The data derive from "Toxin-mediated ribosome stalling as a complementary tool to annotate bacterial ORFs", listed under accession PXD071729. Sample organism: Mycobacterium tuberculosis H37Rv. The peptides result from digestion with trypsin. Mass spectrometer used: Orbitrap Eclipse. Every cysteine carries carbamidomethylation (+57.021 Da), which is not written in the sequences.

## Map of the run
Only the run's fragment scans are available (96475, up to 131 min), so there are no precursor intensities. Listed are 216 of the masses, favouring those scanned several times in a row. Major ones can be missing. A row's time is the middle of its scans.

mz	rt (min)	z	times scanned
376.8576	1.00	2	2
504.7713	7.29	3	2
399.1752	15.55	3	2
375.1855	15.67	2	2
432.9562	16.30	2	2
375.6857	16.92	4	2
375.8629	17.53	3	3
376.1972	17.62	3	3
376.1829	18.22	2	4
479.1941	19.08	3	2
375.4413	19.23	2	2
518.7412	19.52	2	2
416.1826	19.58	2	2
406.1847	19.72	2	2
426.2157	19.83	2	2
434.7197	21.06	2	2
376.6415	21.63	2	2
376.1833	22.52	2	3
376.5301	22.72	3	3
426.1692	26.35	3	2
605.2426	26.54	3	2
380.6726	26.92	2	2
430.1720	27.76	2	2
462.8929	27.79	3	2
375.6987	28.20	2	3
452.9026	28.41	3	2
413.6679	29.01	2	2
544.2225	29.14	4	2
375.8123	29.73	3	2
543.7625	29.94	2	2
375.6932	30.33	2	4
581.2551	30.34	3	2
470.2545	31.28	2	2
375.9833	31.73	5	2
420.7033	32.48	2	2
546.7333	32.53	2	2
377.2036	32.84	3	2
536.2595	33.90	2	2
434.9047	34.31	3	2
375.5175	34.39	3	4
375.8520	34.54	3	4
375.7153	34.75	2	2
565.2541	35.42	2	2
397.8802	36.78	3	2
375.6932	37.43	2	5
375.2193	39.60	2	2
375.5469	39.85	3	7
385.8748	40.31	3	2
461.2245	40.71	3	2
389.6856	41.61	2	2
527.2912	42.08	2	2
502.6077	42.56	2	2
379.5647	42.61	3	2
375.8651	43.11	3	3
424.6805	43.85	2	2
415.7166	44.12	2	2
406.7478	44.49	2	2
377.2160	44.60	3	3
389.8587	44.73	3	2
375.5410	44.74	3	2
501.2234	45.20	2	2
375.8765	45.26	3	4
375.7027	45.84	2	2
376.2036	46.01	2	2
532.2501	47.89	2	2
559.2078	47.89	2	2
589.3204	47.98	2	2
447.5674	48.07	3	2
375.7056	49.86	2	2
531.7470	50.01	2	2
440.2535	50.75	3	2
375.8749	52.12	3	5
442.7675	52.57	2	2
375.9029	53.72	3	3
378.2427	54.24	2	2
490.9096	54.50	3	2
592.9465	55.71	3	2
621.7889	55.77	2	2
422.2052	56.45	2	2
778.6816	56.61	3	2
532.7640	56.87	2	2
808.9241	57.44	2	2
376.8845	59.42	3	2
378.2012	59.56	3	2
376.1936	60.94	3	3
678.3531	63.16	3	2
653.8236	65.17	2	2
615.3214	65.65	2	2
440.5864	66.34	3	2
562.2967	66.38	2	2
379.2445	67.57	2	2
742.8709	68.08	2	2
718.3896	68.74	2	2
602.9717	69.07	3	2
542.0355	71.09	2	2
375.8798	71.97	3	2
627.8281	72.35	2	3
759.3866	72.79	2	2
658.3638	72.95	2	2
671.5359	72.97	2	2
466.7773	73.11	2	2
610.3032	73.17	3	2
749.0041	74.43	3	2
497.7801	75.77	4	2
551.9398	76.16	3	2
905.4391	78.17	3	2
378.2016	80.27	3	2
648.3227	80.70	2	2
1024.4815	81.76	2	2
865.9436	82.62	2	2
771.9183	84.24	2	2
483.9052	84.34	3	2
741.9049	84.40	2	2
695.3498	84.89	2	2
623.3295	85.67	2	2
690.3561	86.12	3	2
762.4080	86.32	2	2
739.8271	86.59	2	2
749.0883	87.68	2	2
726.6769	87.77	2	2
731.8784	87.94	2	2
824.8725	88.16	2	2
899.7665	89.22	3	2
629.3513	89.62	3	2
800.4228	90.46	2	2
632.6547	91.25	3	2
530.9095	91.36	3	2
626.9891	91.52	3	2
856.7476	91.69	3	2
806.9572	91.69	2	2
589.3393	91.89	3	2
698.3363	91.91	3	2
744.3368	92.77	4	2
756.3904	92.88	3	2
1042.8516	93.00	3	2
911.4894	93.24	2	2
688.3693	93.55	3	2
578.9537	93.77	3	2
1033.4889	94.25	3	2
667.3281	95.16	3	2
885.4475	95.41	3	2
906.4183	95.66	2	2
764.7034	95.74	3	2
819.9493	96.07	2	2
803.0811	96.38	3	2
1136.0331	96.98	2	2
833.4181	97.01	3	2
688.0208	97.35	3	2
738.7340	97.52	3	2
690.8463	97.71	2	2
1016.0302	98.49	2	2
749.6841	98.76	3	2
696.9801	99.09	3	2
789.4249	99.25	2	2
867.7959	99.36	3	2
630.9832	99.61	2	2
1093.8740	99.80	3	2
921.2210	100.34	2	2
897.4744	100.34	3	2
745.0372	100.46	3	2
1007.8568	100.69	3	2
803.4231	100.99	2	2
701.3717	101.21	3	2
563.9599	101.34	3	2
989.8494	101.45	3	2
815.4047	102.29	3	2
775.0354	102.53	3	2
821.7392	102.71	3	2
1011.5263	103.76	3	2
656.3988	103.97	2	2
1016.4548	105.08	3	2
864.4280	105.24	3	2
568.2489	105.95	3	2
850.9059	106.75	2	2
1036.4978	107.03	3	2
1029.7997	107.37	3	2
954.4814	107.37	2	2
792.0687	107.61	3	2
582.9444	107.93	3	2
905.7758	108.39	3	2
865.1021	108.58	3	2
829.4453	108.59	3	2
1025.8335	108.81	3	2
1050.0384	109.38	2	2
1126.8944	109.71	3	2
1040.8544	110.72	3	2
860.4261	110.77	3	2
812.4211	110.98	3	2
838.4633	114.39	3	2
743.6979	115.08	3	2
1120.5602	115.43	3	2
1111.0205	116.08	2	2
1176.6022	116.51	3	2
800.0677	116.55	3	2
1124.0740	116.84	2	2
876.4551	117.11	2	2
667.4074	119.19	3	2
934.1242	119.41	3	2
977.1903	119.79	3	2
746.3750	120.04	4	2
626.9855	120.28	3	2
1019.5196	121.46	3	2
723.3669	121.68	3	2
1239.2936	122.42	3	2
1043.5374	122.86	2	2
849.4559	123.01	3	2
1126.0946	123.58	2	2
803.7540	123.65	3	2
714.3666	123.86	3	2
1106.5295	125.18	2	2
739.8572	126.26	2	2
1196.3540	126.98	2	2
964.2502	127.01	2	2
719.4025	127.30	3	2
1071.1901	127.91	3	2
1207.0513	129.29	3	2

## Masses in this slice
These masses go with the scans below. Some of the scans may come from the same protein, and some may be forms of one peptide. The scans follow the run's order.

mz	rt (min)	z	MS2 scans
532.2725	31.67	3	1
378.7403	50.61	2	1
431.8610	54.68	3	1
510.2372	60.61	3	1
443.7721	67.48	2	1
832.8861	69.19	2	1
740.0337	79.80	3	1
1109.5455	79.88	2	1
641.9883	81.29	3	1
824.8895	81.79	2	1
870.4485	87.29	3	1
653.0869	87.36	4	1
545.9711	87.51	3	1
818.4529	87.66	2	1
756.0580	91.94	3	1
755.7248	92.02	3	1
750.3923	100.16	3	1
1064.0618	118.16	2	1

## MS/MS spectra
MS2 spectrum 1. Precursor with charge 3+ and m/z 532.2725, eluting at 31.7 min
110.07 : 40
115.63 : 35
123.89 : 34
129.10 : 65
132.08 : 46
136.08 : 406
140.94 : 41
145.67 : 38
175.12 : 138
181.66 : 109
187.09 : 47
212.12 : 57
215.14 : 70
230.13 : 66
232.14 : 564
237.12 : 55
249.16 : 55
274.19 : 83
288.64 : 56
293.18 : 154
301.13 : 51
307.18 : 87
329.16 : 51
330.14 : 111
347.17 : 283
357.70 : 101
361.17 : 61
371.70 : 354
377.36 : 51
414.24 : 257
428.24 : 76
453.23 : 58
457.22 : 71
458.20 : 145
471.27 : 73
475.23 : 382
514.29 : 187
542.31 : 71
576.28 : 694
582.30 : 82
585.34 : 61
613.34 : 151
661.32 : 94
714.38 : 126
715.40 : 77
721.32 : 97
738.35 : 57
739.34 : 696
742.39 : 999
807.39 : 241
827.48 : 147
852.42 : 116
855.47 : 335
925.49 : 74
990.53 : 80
Matched peaks:
| m/z | ion |
|---|---|
| 136.08 | immonium Y |
| 175.12 | y1 |
| 457.22 | y4-H2O |
| 458.20 | y4-NH3 |
| 475.23 | y4 |
| 807.39 | b7 |
ID: YDLTNTVLSLGQDR
Confidence in the match: 0.20
Could also be: CAAWHIAELPAAAGR picked at isotope +1 (prob. 0.15)
Different peptides fit this precursor.

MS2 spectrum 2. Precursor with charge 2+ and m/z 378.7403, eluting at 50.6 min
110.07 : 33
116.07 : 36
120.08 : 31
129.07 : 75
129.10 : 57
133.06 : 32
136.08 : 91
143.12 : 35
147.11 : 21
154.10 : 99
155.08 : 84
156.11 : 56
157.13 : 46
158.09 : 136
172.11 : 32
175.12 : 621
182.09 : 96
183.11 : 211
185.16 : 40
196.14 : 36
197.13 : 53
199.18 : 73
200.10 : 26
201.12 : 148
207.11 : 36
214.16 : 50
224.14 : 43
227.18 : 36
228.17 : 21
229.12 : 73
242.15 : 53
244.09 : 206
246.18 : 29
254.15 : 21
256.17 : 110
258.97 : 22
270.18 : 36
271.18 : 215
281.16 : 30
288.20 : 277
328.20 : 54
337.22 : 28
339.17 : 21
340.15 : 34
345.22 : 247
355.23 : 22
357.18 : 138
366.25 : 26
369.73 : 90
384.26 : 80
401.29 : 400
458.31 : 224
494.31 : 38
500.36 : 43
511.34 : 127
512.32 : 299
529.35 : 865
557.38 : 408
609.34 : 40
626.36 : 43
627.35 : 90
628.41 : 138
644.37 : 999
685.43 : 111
Matched peaks:
| m/z | ion |
|---|---|
| 129.07 | b2 |
| 158.09 | y1-NH3 |
| 172.11 | a3 |
| 175.12 | y1 |
| 182.09 | b3-H2O |
| 200.10 | b3 |
| 270.18 | GVL internal |
| 271.18 | y2-NH3 |
| 288.20 | y2 |
| 369.73 | parent-H2O++ |
| 384.26 | y3-NH3 |
| 401.29 | y3 |
| 500.36 | y4 |
| 557.38 | y5 |
| 628.41 | y6 |
| 685.43 | y7 |
ID: AGAGVLLR
Confidence in the match: 0.90
Could also be: QAVIGLR (prob. 0.10)
Different peptides fit this precursor.
From: PGL/p-HBAD biosynthesis rhamnosyltransferase (Rv2962c, P9WN09) (or a close relative)

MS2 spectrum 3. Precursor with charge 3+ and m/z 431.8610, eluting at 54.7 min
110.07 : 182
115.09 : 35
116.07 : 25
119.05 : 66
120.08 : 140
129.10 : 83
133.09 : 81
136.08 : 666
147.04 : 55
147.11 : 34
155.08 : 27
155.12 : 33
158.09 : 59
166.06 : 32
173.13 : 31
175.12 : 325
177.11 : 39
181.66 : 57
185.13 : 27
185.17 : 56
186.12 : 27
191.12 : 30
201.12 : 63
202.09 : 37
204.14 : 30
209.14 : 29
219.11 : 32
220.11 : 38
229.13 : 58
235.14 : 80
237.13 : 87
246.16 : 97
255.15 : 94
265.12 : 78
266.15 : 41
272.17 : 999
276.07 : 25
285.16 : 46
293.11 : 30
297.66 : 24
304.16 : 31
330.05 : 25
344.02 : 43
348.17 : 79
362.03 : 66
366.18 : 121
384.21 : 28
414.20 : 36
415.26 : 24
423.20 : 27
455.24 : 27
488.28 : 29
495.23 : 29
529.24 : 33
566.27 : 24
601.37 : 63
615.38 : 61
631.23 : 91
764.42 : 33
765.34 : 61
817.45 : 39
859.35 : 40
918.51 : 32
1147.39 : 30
Matched peaks:
| m/z | ion |
|---|---|
| 110.07 | immonium H |
| 120.08 | immonium F |
| 136.08 | immonium Y |
| 158.09 | y1-NH3 |
| 175.12 | y1 |
| 191.12 | FA-CO internal |
| 209.14 | VH-CO internal |
| 219.11 | FA internal |
| 237.13 | VH internal |
| 255.15 | y2-NH3 |
| 265.12 | b4++ |
| 272.17 | y2 |
| 276.07 | CD internal |
| 293.11 | b2 |
| 348.17 | EVH-H2O internal |
| 366.18 | EVH internal |
| 529.24 | b4 |
| 765.34 | y6 |
ID: YEVHFACDPR
Confidence in the match: 0.90
From: PGL/p-HBAD biosynthesis rhamnosyltransferase (Rv2962c, P9WN09) (or a close relative)

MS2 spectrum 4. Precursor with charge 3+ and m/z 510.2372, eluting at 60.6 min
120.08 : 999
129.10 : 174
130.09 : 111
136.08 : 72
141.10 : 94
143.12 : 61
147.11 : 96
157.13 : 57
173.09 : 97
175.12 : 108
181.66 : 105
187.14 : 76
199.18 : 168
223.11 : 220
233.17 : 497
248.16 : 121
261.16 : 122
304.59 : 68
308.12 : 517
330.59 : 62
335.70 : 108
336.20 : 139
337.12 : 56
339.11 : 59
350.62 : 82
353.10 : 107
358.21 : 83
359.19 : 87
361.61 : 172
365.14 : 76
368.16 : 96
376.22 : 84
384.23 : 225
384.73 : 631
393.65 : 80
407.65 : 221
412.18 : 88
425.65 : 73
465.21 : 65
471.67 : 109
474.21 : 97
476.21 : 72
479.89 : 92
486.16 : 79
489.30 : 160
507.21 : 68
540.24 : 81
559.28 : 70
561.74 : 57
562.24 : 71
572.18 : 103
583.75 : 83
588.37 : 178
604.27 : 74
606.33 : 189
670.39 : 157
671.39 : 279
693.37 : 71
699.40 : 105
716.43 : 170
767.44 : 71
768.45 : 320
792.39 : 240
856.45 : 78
Matched peaks: none
ID: unknown

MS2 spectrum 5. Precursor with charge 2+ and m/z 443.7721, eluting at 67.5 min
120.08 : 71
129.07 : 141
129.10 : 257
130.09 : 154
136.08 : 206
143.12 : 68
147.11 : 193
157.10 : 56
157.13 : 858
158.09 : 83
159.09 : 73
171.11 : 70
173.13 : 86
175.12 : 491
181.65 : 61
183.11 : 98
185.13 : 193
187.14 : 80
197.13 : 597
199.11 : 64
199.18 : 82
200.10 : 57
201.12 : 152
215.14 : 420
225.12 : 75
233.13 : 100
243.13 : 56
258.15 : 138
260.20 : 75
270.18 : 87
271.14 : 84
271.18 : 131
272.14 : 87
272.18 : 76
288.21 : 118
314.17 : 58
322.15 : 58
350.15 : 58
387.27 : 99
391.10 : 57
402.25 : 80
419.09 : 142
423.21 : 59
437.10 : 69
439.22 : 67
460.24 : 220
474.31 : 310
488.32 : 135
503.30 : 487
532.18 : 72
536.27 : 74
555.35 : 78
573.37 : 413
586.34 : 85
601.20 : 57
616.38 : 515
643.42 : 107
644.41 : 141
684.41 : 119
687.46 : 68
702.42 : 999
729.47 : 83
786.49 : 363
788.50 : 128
Matched peaks:
| m/z | ion |
|---|---|
| 157.13 | a2 |
| 158.09 | y1-NH3 |
| 175.12 | y1 |
| 185.13 | b2 |
| 271.18 | y2-NH3 |
| 288.21 | y2 |
| 314.17 | b3 |
| 387.27 | y3 |
| 474.31 | y4 |
| 573.37 | y5 |
| 684.41 | y6-H2O |
| 702.42 | y6 |
ID: AIEVSVLR
Confidence in the match: 0.99
From: Uncharacterized protein Rv2716 (Rv2716, P9WL43)

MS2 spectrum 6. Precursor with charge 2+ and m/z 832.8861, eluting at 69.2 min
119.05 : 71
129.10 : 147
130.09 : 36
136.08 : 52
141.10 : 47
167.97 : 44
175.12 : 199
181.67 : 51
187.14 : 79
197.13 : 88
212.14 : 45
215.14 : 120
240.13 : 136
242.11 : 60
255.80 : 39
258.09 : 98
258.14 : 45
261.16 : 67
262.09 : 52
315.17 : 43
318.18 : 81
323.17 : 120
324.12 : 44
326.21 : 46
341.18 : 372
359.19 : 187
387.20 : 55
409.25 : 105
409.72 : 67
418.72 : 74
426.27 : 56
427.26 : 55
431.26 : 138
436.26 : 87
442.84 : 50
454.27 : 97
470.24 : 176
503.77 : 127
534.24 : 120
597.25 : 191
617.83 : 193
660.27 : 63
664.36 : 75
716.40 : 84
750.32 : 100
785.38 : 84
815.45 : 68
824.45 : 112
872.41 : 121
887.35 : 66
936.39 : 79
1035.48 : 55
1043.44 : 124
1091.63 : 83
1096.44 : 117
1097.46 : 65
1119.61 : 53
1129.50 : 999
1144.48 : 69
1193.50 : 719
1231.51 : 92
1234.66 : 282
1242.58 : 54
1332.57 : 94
Matched peaks:
| m/z | ion |
|---|---|
| 175.12 | y1 |
| 240.13 | b3-H2O |
| 258.14 | b3 |
| 341.18 | b4-H2O |
| 359.19 | b4 |
| 387.20 | y3 |
| 454.27 | b5-H2O |
| 470.24 | y4-CH4SO |
| 534.24 | y4 |
| 597.25 | y10++ |
| 750.32 | y6 |
| 785.38 | y7-CH4SO |
| 872.41 | y8-CH4SO |
| 936.39 | y8 |
| 1096.44 | y9 |
| 1129.50 | y10-CH4SO |
| 1193.50 | y10 |
| 1242.58 | y11-CH4SO |
ID: GSITLPCSVTDM[+15.9949]PDR
Confidence in the match: 0.99
From: NADH-quinone oxidoreductase subunit G (nuoG, P9WIV9)

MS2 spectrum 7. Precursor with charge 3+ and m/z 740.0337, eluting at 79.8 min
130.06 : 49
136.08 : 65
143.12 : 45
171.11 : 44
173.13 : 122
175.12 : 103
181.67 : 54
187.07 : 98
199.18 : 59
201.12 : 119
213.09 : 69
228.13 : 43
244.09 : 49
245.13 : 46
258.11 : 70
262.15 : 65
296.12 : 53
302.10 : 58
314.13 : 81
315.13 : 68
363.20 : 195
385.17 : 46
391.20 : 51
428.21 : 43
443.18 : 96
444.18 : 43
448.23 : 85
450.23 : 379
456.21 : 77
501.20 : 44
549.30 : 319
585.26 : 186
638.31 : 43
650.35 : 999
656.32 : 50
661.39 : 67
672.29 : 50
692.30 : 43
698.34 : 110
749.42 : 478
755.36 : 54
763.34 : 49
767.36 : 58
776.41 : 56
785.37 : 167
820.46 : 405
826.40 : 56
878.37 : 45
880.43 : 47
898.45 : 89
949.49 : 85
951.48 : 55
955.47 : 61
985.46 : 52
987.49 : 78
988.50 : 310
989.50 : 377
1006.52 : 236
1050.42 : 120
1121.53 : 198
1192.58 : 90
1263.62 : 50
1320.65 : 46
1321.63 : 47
Matched peaks:
| m/z | ion |
|---|---|
| 173.13 | a2 |
| 175.12 | y1 |
| 187.07 | AD internal |
| 201.12 | b2 |
| 213.09 | PD internal |
| 244.09 | ADG internal |
| 245.13 | y2-NH3 |
| 258.11 | AAD internal |
| 262.15 | y2 |
| 296.12 | PDT-H2O internal |
| 302.10 | DGE internal |
| 314.13 | PDT internal |
| 315.13 | GAAD internal |
| 363.20 | y3 |
| 385.17 | PDTA internal |
| 450.23 | y4 |
| 456.21 | PDTAA internal |
| 549.30 | y5 |
| 638.31 | b7-H2O |
| 650.35 | y6 |
| 656.32 | b7 |
| 749.42 | y7 |
| 767.36 | b8-H2O |
| 785.37 | b8 |
| 820.46 | y8 |
| 880.43 | b9-H2O |
| 898.45 | b9 |
| 949.49 | y9 |
| 955.47 | b10 |
| 988.50 | y10-H2O |
| 989.50 | y10-NH3 |
| 1006.52 | y10 |
| 1121.53 | y11 |
| 1192.58 | y12 |
| 1263.62 | y13 |
| 1320.65 | y14 |
ID: LSPDTAAEIGAADGEAVTVSTSR
Confidence in the match: 0.99
From: NADH-quinone oxidoreductase subunit G (nuoG, P9WIV9)
Probably co-isolated: VAGYVPDDAPVAFR, charge 2, m/z 738.88; its peaks: b2 171.11, b3 228.13, b4 391.20, b10 985.46, y9 987.49

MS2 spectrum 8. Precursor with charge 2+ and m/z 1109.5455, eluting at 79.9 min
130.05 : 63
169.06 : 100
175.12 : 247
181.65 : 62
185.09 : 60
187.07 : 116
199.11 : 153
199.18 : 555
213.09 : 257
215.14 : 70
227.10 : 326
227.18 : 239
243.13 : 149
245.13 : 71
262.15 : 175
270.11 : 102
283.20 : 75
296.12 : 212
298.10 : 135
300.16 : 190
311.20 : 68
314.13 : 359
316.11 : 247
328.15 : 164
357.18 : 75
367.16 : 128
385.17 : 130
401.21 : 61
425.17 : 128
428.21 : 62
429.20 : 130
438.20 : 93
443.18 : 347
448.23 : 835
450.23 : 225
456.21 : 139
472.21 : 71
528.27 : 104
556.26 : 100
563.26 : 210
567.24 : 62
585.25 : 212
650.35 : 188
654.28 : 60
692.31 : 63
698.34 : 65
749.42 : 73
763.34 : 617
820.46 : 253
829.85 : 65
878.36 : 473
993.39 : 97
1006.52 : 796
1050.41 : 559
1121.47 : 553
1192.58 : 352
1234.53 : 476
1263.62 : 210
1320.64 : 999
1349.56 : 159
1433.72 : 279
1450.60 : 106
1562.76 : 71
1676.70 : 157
Same neutral mass as scan 7, in a different charge state and at about the same time. Recurring here: that scan's y4, y6, y7, y8, y10, y12, y13 and y14.
Matched peaks:
| m/z | ion |
|---|---|
| 175.12 | y1 |
| 245.13 | y2-NH3 |
| 262.15 | y2 |
| 296.12 | PDT-H2O internal |
| 300.16 | EIG internal |
| 314.13 | PDT internal |
| 357.18 | GEAV internal |
| 385.17 | PDTA internal |
| 401.21 | EAVT internal |
| 450.23 | y4 |
| 456.21 | PDTAA internal |
| 585.25 | PDTAAE internal |
| 650.35 | y6 |
| 749.42 | y7 |
| 820.46 | y8 |
| 1006.52 | y10 |
| 1192.58 | y12 |
| 1263.62 | y13 |
| 1320.64 | y14 |
| 1433.72 | y15 |
| 1562.76 | y16 |
ID: LSPDTAAEIGAADGEAVTVSTSR
Confidence in the match: 0.99
From: NADH-quinone oxidoreductase subunit G (nuoG, P9WIV9)
Probably co-isolated: IIEGEPETDLAGDDAEDWSR, charge 2, m/z 1109.49; its peaks: b2 227.18, y3 448.23, y4 563.26, y6 763.34, y7 878.36, y8 993.39, y9 1050.41, y11 1234.53, y12 1349.56, y15 1676.70

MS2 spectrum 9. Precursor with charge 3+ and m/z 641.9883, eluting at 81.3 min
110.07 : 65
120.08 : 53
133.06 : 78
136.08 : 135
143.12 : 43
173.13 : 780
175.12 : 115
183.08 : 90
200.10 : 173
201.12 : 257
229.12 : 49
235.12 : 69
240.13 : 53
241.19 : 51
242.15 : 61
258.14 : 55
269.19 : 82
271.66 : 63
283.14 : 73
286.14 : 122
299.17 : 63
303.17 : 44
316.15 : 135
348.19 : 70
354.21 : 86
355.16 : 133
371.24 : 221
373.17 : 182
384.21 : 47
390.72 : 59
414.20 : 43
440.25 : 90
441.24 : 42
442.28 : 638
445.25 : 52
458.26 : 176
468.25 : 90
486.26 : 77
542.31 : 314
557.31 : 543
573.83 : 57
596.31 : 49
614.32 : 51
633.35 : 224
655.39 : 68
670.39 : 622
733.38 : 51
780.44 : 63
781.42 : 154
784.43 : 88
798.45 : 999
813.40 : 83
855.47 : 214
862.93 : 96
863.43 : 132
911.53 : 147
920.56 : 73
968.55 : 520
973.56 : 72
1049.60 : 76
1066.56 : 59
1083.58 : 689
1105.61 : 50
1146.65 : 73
Matched peaks:
| m/z | ion |
|---|---|
| 110.07 | immonium H |
| 175.12 | y1 |
| 183.08 | b2-NH3 |
| 200.10 | b2 |
| 240.13 | PAA internal |
| 271.66 | y6++ |
| 299.17 | b3 |
| 445.25 | y5 |
| 542.31 | y6 |
| 655.39 | y7 |
| 733.38 | y14++ |
| 784.43 | y8 |
| 813.40 | y15++ |
| 855.47 | y9 |
| 862.93 | y16++ |
| 863.43 | y16++ M+1 |
| 968.55 | y10 |
| 1105.61 | y11 |
ID: AQVCAAW[+31.9898]HIAELPAAAGR
Confidence in the match: 0.85
From: NADH-quinone oxidoreductase subunit G (nuoG, P9WIV9)

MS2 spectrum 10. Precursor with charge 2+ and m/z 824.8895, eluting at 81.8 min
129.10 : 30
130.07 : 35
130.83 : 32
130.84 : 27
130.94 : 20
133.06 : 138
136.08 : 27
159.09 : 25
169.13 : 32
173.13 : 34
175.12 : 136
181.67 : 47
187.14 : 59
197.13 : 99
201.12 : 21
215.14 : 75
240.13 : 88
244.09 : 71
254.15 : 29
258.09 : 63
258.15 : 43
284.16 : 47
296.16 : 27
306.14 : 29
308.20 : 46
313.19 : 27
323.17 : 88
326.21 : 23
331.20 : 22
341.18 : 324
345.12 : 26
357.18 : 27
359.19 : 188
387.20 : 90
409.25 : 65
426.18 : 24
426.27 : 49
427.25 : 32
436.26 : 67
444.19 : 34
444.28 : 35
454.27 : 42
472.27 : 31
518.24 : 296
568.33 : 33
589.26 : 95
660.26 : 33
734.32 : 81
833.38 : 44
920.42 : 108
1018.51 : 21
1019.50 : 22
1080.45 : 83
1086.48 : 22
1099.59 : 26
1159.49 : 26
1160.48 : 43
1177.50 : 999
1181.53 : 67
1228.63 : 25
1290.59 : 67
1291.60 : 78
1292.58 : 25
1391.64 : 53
Against scan 6, this peptide measures about 15.99 Da lighter. Recurring here: scan 6's b3, b4, y1 and y3. Shifted by that mass: that scan's y4 to 518.24, y6 to 734.32, y8 to 920.42, y9 to 1080.45, y10 to 1177.50.
Matched peaks:
| m/z | ion |
|---|---|
| 173.13 | SI-CO internal |
| 175.12 | y1 |
| 187.14 | IT-CO internal |
| 197.13 | IT-H2O internal |
| 201.12 | SI internal |
| 215.14 | IT internal |
| 240.13 | b3-H2O |
| 258.09 | PC internal |
| 258.15 | b3 |
| 331.20 | a4 |
| 341.18 | b4-H2O |
| 345.12 | PCS internal |
| 359.19 | b4 |
| 387.20 | y3 |
| 444.19 | PCSV internal |
| 454.27 | b5-H2O |
| 518.24 | y4 |
| 589.26 | y10++ |
| 660.26 | PCSVTD internal |
| 734.32 | y6 |
| 833.38 | y7 |
| 920.42 | y8 |
| 1080.45 | y9 |
| 1159.49 | y10-H2O |
| 1160.48 | y10-NH3 |
| 1177.50 | y10 |
| 1290.59 | y11 |
| 1291.60 | y11 M+1 |
| 1391.64 | y12 |
ID: GSITLPCSVTDMPDR
Confidence in the match: 0.99
From: NADH-quinone oxidoreductase subunit G (nuoG, P9WIV9)

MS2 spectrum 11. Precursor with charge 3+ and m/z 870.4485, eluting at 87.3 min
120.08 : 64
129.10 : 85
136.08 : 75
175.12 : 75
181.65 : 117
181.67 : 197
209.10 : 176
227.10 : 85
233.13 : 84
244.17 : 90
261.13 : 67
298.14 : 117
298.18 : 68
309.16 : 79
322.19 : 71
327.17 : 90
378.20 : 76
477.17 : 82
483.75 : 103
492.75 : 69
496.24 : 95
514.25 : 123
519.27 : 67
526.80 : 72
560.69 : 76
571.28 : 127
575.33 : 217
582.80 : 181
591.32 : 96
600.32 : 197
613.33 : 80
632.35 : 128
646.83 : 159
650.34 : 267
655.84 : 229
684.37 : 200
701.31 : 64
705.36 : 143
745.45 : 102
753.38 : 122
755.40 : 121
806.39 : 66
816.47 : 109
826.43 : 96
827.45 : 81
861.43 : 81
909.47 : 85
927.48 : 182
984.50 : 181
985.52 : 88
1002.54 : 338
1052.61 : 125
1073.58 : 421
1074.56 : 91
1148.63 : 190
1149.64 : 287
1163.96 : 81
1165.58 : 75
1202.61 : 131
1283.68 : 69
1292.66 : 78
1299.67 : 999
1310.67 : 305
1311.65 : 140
Matched peaks:
| m/z | ion |
|---|---|
| 175.12 | y1 |
| 209.10 | b2 |
| 227.10 | PE internal |
| 298.14 | PEA internal |
| 309.16 | PTQ-H2O internal |
| 322.19 | HIA internal |
| 327.17 | PTQ internal |
| 378.20 | b8++ |
| 483.75 | b11-H2O++ |
| 492.75 | b11++ |
| 519.27 | y4 |
| 571.28 | b6 |
| 582.80 | b13-H2O++ |
| 632.35 | y5 |
| 646.83 | b14-H2O++ |
| 650.34 | y12++ |
| 655.84 | b14++ |
| 684.37 | b7 |
| 705.36 | y13-H2O++ |
| 755.40 | b8 |
| 816.47 | y7 |
| 826.43 | b9 |
| 909.47 | b10-H2O |
| 927.48 | b10 |
| 984.50 | b11 |
| 985.52 | y9-NH3 |
| 1002.54 | y9 |
| 1073.58 | y10 |
| 1165.58 | y23++ |
| 1202.61 | y11 |
| 1292.66 | b14-H2O |
| 1299.67 | y12 |
| 1310.67 | b14 |
ID: HAAGPHIAATGPTQPEAGEAILTGWR
Confidence in the match: 0.99
From: NADH-quinone oxidoreductase subunit G (nuoG, P9WIV9)

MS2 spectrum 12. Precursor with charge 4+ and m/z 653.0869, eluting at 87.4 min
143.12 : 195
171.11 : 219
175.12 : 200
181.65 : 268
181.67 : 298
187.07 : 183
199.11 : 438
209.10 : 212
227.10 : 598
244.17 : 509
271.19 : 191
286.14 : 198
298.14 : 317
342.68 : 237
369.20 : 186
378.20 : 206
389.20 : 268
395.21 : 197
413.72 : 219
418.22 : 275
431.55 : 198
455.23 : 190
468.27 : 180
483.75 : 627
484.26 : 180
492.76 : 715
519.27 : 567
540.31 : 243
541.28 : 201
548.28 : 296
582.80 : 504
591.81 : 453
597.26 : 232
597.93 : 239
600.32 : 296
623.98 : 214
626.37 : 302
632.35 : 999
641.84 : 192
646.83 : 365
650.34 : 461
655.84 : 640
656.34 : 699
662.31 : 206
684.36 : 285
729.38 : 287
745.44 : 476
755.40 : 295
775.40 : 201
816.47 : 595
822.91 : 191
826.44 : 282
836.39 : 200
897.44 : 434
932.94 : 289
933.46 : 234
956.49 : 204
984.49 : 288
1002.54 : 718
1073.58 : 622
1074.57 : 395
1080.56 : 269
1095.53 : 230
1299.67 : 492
Same neutral mass as scan 11, in a different charge state and at about the same time. Recurring here: scan 11's y1, y4, y5, y7, y9, y10, y12 and y12++.
Matched peaks:
| m/z | ion |
|---|---|
| 171.11 | PT-CO internal |
| 175.12 | y1 |
| 187.07 | GE internal |
| 199.11 | PT internal |
| 209.10 | b2 |
| 227.10 | PE internal |
| 286.14 | b6++ |
| 298.14 | PEA internal |
| 342.68 | b7++ |
| 369.20 | b8-H2O++ |
| 378.20 | b8++ |
| 413.72 | b9++ |
| 418.22 | y3 |
| 455.23 | b10-H2O++ |
| 483.75 | b11-H2O++ |
| 492.76 | b11++ |
| 519.27 | y4 |
| 541.28 | b12++ |
| 582.80 | b13-H2O++ |
| 591.81 | b13++ |
| 632.35 | y5 |
| 646.83 | b14-H2O++ |
| 650.34 | y12++ |
| 655.84 | b14++ |
| 656.34 | b14++ M+1 |
| 684.36 | b7 |
| 745.44 | y6 |
| 755.40 | b8 |
| 816.47 | y7 |
| 826.44 | b9 |
| 897.44 | b19++ |
| 932.94 | b20++ |
| 984.49 | b11 |
| 1002.54 | y9 |
| 1073.58 | y10 |
| 1299.67 | y12 |
ID: HAAGPHIAATGPTQPEAGEAILTGWR
Confidence in the match: 0.99
From: NADH-quinone oxidoreductase subunit G (nuoG, P9WIV9)

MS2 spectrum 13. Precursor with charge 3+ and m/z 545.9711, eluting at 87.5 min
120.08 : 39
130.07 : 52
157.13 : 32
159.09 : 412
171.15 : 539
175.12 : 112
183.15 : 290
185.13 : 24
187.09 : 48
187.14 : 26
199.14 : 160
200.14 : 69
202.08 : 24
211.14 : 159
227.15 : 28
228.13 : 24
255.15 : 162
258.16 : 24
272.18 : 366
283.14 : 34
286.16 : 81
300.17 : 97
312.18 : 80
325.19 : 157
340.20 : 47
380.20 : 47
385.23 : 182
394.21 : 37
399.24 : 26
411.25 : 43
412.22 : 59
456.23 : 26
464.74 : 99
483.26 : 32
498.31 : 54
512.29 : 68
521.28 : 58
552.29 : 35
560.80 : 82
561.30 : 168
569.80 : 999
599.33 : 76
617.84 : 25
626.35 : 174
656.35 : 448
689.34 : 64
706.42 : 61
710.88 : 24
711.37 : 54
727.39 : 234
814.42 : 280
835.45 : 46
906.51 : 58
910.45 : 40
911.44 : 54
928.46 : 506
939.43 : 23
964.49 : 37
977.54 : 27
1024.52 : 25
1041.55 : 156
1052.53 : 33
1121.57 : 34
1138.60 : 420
Matched peaks:
| m/z | ion |
|---|---|
| 159.09 | immonium W |
| 171.15 | a2 |
| 175.12 | y1 |
| 183.15 | LP-CO internal |
| 199.14 | b2 |
| 202.08 | NS internal |
| 211.14 | LP internal |
| 228.13 | LN internal |
| 258.16 | VW-CO internal |
| 286.16 | VW internal |
| 300.17 | y5++ |
| 312.18 | y2 |
| 325.19 | PLN internal |
| 385.23 | b3 |
| 399.24 | VWL internal |
| 411.25 | y3 |
| 412.22 | PLNS internal |
| 464.74 | y9++ |
| 483.26 | PLNSA internal |
| 498.31 | b4 |
| 512.29 | y4 |
| 521.28 | y10++ |
| 560.80 | y11-H2O++ |
| 561.30 | y11-NH3++ |
| 569.80 | y11++ |
| 599.33 | y5 |
| 617.84 | y12-NH3++ |
| 626.35 | y12++ |
| 656.35 | y6 |
| 710.88 | y13-NH3++ |
| 727.39 | y7 |
| 814.42 | y8 |
| 910.45 | y9-H2O |
| 911.44 | y9-NH3 |
| 928.46 | y9 |
| 1024.52 | y10-NH3 |
| 1041.55 | y10 |
| 1121.57 | y11-NH3 |
| 1138.60 | y11 |
ID: VVWLPLNSAGSTVHR
Confidence in the match: 0.99
From: NADH-quinone oxidoreductase subunit G (nuoG, P9WIV9)

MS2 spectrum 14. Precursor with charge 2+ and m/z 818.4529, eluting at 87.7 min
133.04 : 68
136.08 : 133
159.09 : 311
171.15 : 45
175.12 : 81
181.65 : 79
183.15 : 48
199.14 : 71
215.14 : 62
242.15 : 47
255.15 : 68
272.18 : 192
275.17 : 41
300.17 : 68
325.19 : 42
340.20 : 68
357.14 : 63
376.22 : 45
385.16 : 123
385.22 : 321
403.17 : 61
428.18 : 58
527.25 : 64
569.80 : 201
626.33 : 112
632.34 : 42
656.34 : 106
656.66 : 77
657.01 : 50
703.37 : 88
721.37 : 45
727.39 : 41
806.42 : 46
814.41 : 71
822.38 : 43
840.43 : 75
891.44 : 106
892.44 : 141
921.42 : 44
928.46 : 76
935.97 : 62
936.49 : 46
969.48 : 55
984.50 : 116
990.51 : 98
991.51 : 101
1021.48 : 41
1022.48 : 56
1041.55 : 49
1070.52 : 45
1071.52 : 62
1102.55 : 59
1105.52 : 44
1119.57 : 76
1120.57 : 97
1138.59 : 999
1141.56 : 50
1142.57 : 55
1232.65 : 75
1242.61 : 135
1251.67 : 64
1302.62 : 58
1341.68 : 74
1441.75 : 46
Same neutral mass as scan 13, at another charge and at about the same time. The peaks in common include that scan's y1, y6, y7, y8, y9, y10, y11 and y11++.
Matched peaks:
| m/z | ion |
|---|---|
| 159.09 | immonium W |
| 171.15 | a2 |
| 175.12 | y1 |
| 199.14 | b2 |
| 272.18 | WL-CO internal |
| 300.17 | WL internal |
| 385.22 | b3 |
| 569.80 | y11++ |
| 656.34 | y6 |
| 727.39 | y7 |
| 814.41 | y8 |
| 928.46 | y9 |
| 1041.55 | y10 |
| 1120.57 | y11-H2O |
| 1138.59 | y11 |
| 1251.67 | y12 |
ID: VVWLPLNSAGSTVHR
Confidence in the match: 0.99
From: NADH-quinone oxidoreductase subunit G (nuoG, P9WIV9)
Probably co-isolated: ELCLQVTDDLATAGK, charge 2, m/z 817.41; its peaks: y3 275.17, y4 376.22, y9 891.44, y10 990.51

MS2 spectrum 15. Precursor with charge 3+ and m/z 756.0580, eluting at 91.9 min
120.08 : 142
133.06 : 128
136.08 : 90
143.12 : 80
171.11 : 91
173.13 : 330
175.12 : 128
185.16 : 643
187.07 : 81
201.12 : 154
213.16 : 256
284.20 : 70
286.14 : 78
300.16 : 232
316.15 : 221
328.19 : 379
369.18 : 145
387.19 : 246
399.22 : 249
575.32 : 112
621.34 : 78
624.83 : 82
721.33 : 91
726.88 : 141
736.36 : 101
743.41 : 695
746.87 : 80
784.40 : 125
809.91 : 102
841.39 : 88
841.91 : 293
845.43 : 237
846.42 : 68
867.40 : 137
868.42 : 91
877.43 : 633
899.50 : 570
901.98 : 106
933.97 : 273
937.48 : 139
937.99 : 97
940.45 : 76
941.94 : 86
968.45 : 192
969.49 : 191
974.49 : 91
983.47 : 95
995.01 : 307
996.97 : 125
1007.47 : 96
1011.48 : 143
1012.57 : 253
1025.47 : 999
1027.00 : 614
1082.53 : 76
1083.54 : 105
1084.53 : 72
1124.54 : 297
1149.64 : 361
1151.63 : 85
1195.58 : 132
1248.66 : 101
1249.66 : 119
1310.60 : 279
Matched peaks:
| m/z | ion |
|---|---|
| 143.12 | LG-CO internal |
| 171.11 | LG internal |
| 173.13 | TV-CO internal |
| 175.12 | y1 |
| 185.16 | a2 |
| 187.07 | DA internal |
| 201.12 | TV internal |
| 213.16 | b2 |
| 300.16 | LDA internal |
| 328.19 | b3 |
| 399.22 | b4 |
| 575.32 | y11++ |
| 726.88 | y14++ |
| 743.41 | y7 |
| 784.40 | y15++ |
| 809.91 | y16-CH4SO++ |
| 841.91 | y16++ |
| 845.43 | y17-CH4SO++ |
| 868.42 | y17-H2O++ |
| 877.43 | y17++ |
| 899.50 | y9 |
| 901.98 | y18-CH4SO++ |
| 933.97 | y18++ |
| 969.49 | y19++ |
| 995.01 | y20-CH4SO++ |
| 1012.57 | y10 |
| 1027.00 | y20++ |
| 1083.54 | y21++ |
| 1149.64 | y11 |
ID: VLDALADDM[+15.9949]GVHLGVPTVEAAR picked at isotope +1
Confidence in the match: 0.99
From: NADH-quinone oxidoreductase subunit G (nuoG, P9WIV9)

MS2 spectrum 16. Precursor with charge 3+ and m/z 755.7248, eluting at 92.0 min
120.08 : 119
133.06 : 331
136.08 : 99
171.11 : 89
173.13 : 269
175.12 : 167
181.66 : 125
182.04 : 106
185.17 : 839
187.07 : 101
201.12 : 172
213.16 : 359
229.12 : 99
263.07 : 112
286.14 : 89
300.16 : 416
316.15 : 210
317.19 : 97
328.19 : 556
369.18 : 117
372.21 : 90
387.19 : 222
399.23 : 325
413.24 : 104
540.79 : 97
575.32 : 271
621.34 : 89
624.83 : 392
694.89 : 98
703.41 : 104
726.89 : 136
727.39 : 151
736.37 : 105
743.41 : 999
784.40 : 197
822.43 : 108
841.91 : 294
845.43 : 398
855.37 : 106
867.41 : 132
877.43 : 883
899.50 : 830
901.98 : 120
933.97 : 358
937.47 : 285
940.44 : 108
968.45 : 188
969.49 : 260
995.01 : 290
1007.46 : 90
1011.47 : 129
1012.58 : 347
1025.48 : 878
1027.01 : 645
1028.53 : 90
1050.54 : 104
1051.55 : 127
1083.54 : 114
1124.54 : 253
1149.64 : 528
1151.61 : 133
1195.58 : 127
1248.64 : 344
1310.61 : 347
Matched peaks:
| m/z | ion |
|---|---|
| 171.11 | LG internal |
| 173.13 | TV-CO internal |
| 175.12 | y1 |
| 185.17 | a2 |
| 187.07 | DA internal |
| 201.12 | TV internal |
| 213.16 | b2 |
| 229.12 | LD internal |
| 263.07 | DM[+15.9949] internal |
| 300.16 | LDA internal |
| 317.19 | y3 |
| 328.19 | b3 |
| 372.21 | y7++ |
| 399.23 | b4 |
| 413.24 | LDAL internal |
| 575.32 | y11++ |
| 694.89 | y14-CH4SO++ |
| 726.89 | y14++ |
| 727.39 | y14++ M+1 |
| 743.41 | y7 |
| 784.40 | y15++ |
| 841.91 | y16++ |
| 845.43 | y17-CH4SO++ |
| 877.43 | y17++ |
| 899.50 | y9 |
| 901.98 | y18-CH4SO++ |
| 933.97 | y18++ |
| 969.49 | y19++ |
| 995.01 | y20-CH4SO++ |
| 1012.58 | y10 |
| 1027.01 | y20++ |
| 1149.64 | y11 |
ID: VLDALADDM[+15.9949]GVHLGVPTVEAAR
Confidence in the match: 0.99
From: NADH-quinone oxidoreductase subunit G (nuoG, P9WIV9)

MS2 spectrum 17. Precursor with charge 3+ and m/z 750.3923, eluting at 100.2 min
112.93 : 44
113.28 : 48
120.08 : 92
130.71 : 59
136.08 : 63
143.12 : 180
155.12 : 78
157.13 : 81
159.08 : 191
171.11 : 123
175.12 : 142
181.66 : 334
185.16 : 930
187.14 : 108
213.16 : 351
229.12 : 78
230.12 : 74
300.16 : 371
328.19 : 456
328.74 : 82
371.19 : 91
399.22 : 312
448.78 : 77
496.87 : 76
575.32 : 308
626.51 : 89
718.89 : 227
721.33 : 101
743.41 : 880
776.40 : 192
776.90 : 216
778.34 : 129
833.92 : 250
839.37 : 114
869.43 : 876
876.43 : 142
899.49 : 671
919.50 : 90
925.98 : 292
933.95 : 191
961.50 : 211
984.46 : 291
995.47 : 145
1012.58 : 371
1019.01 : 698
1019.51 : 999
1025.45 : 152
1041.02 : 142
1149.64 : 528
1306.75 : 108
Against scan 16, this peptide measures about 16.00 Da lighter. The peaks in common include scan 16's b3, b4, y1, y7, y9, y10, y11 and y11++. Shifted by that mass, divided by the ion's charge: that scan's y14++ to 718.89, y15++ to 776.40, y16++ to 833.92, y17++ to 869.43, y18++ to 925.98.
Matched peaks:
| m/z | ion |
|---|---|
| 143.12 | LG-CO internal |
| 171.11 | LG internal |
| 175.12 | y1 |
| 185.16 | a2 |
| 213.16 | b2 |
| 229.12 | LD internal |
| 300.16 | LDA internal |
| 328.19 | b3 |
| 371.19 | DALA internal |
| 399.22 | b4 |
| 575.32 | y11++ |
| 718.89 | y14++ |
| 743.41 | y7 |
| 776.40 | y15++ |
| 776.90 | y15++ M+1 |
| 833.92 | y16++ |
| 869.43 | y17++ |
| 899.49 | y9 |
| 925.98 | y18++ |
| 961.50 | y19++ |
| 1012.58 | y10 |
| 1019.01 | y20++ |
| 1019.51 | y20++ M+1 |
| 1149.64 | y11 |
ID: VLDALADDMGVHLGVPTVEAAR
Confidence in the match: 0.99
From: NADH-quinone oxidoreductase subunit G (nuoG, P9WIV9)

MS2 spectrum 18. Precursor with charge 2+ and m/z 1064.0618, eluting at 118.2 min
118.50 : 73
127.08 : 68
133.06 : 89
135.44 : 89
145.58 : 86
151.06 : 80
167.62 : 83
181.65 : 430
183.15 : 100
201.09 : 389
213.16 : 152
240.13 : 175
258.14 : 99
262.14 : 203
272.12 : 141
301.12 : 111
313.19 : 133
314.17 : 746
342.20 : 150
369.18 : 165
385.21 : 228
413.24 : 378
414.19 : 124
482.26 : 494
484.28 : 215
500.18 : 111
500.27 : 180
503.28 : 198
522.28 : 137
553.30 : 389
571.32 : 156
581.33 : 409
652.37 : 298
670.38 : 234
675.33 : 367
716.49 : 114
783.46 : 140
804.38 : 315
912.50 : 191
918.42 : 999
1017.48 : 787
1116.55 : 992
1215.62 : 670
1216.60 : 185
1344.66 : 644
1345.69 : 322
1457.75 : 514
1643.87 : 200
Matched peaks:
| m/z | ion |
|---|---|
| 201.09 | b2 |
| 213.16 | IV internal |
| 240.13 | VAS-H2O internal |
| 258.14 | VAS internal |
| 262.14 | y2 |
| 301.12 | NEG internal |
| 313.19 | VVN internal |
| 314.17 | b3 |
| 342.20 | EIV internal |
| 413.24 | b4 |
| 484.28 | b5 |
| 503.28 | y4 |
| 553.30 | b6-H2O |
| 571.32 | b6 |
| 652.37 | b7-H2O |
| 670.38 | b7 |
| 675.33 | y6 |
| 783.46 | b8 |
| 804.38 | y7 |
| 912.50 | b9 |
| 918.42 | y8 |
| 1017.48 | y9 |
| 1116.55 | y10 |
| 1215.62 | y11 |
| 1344.66 | y12 |
| 1457.75 | y13 |
ID: AEIVASVLEVVVNEGDQIDK
Confidence in the match: 0.99
From: Biotinylated protein TB7.3 (Rv3221c, P9WPQ1)

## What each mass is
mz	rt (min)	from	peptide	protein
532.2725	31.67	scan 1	YDLTNTVLSLGQDR (only a guess)	-
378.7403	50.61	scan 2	AGAGVLLR	Rv2962c (or a close relative)
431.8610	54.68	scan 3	YEVHFACDPR	Rv2962c (or a close relative)
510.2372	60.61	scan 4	unknown	-
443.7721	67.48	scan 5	AIEVSVLR	Rv2716
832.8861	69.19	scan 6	GSITLPCSVTDM[+15.9949]PDR	nuoG
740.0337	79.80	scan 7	LSPDTAAEIGAADGEAVTVSTSR	nuoG
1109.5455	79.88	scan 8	LSPDTAAEIGAADGEAVTVSTSR	nuoG
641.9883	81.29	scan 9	AQVCAAW[+31.9898]HIAELPAAAGR	nuoG
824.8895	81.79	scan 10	GSITLPCSVTDMPDR	nuoG
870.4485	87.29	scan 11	HAAGPHIAATGPTQPEAGEAILTGWR	nuoG
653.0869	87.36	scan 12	HAAGPHIAATGPTQPEAGEAILTGWR	nuoG
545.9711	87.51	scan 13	VVWLPLNSAGSTVHR	nuoG
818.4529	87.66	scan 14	VVWLPLNSAGSTVHR	nuoG
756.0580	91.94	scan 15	VLDALADDM[+15.9949]GVHLGVPTVEAAR picked at isotope +1	nuoG
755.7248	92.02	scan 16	VLDALADDM[+15.9949]GVHLGVPTVEAAR	nuoG
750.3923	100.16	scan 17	VLDALADDMGVHLGVPTVEAAR	nuoG
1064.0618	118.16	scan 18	AEIVASVLEVVVNEGDQIDK	Rv3221c

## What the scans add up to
- Scans 2 and 3: 2 peptides of PGL/p-HBAD biosynthesis rhamnosyltransferase (Rv2962c, P9WN09). These scans cover residues 72-81 and 380-387 of its 449 residues. Each could also come from a close relative.
- Scans 6, 7, 8, 9, 10, 11, 12, 13, 14, 15, 16 and 17: 6 peptides of NADH-quinone oxidoreductase subunit G (nuoG, P9WIV9). These scans cover residues 535-552, 653-674, 687-712 and 738-790 of its 806 residues.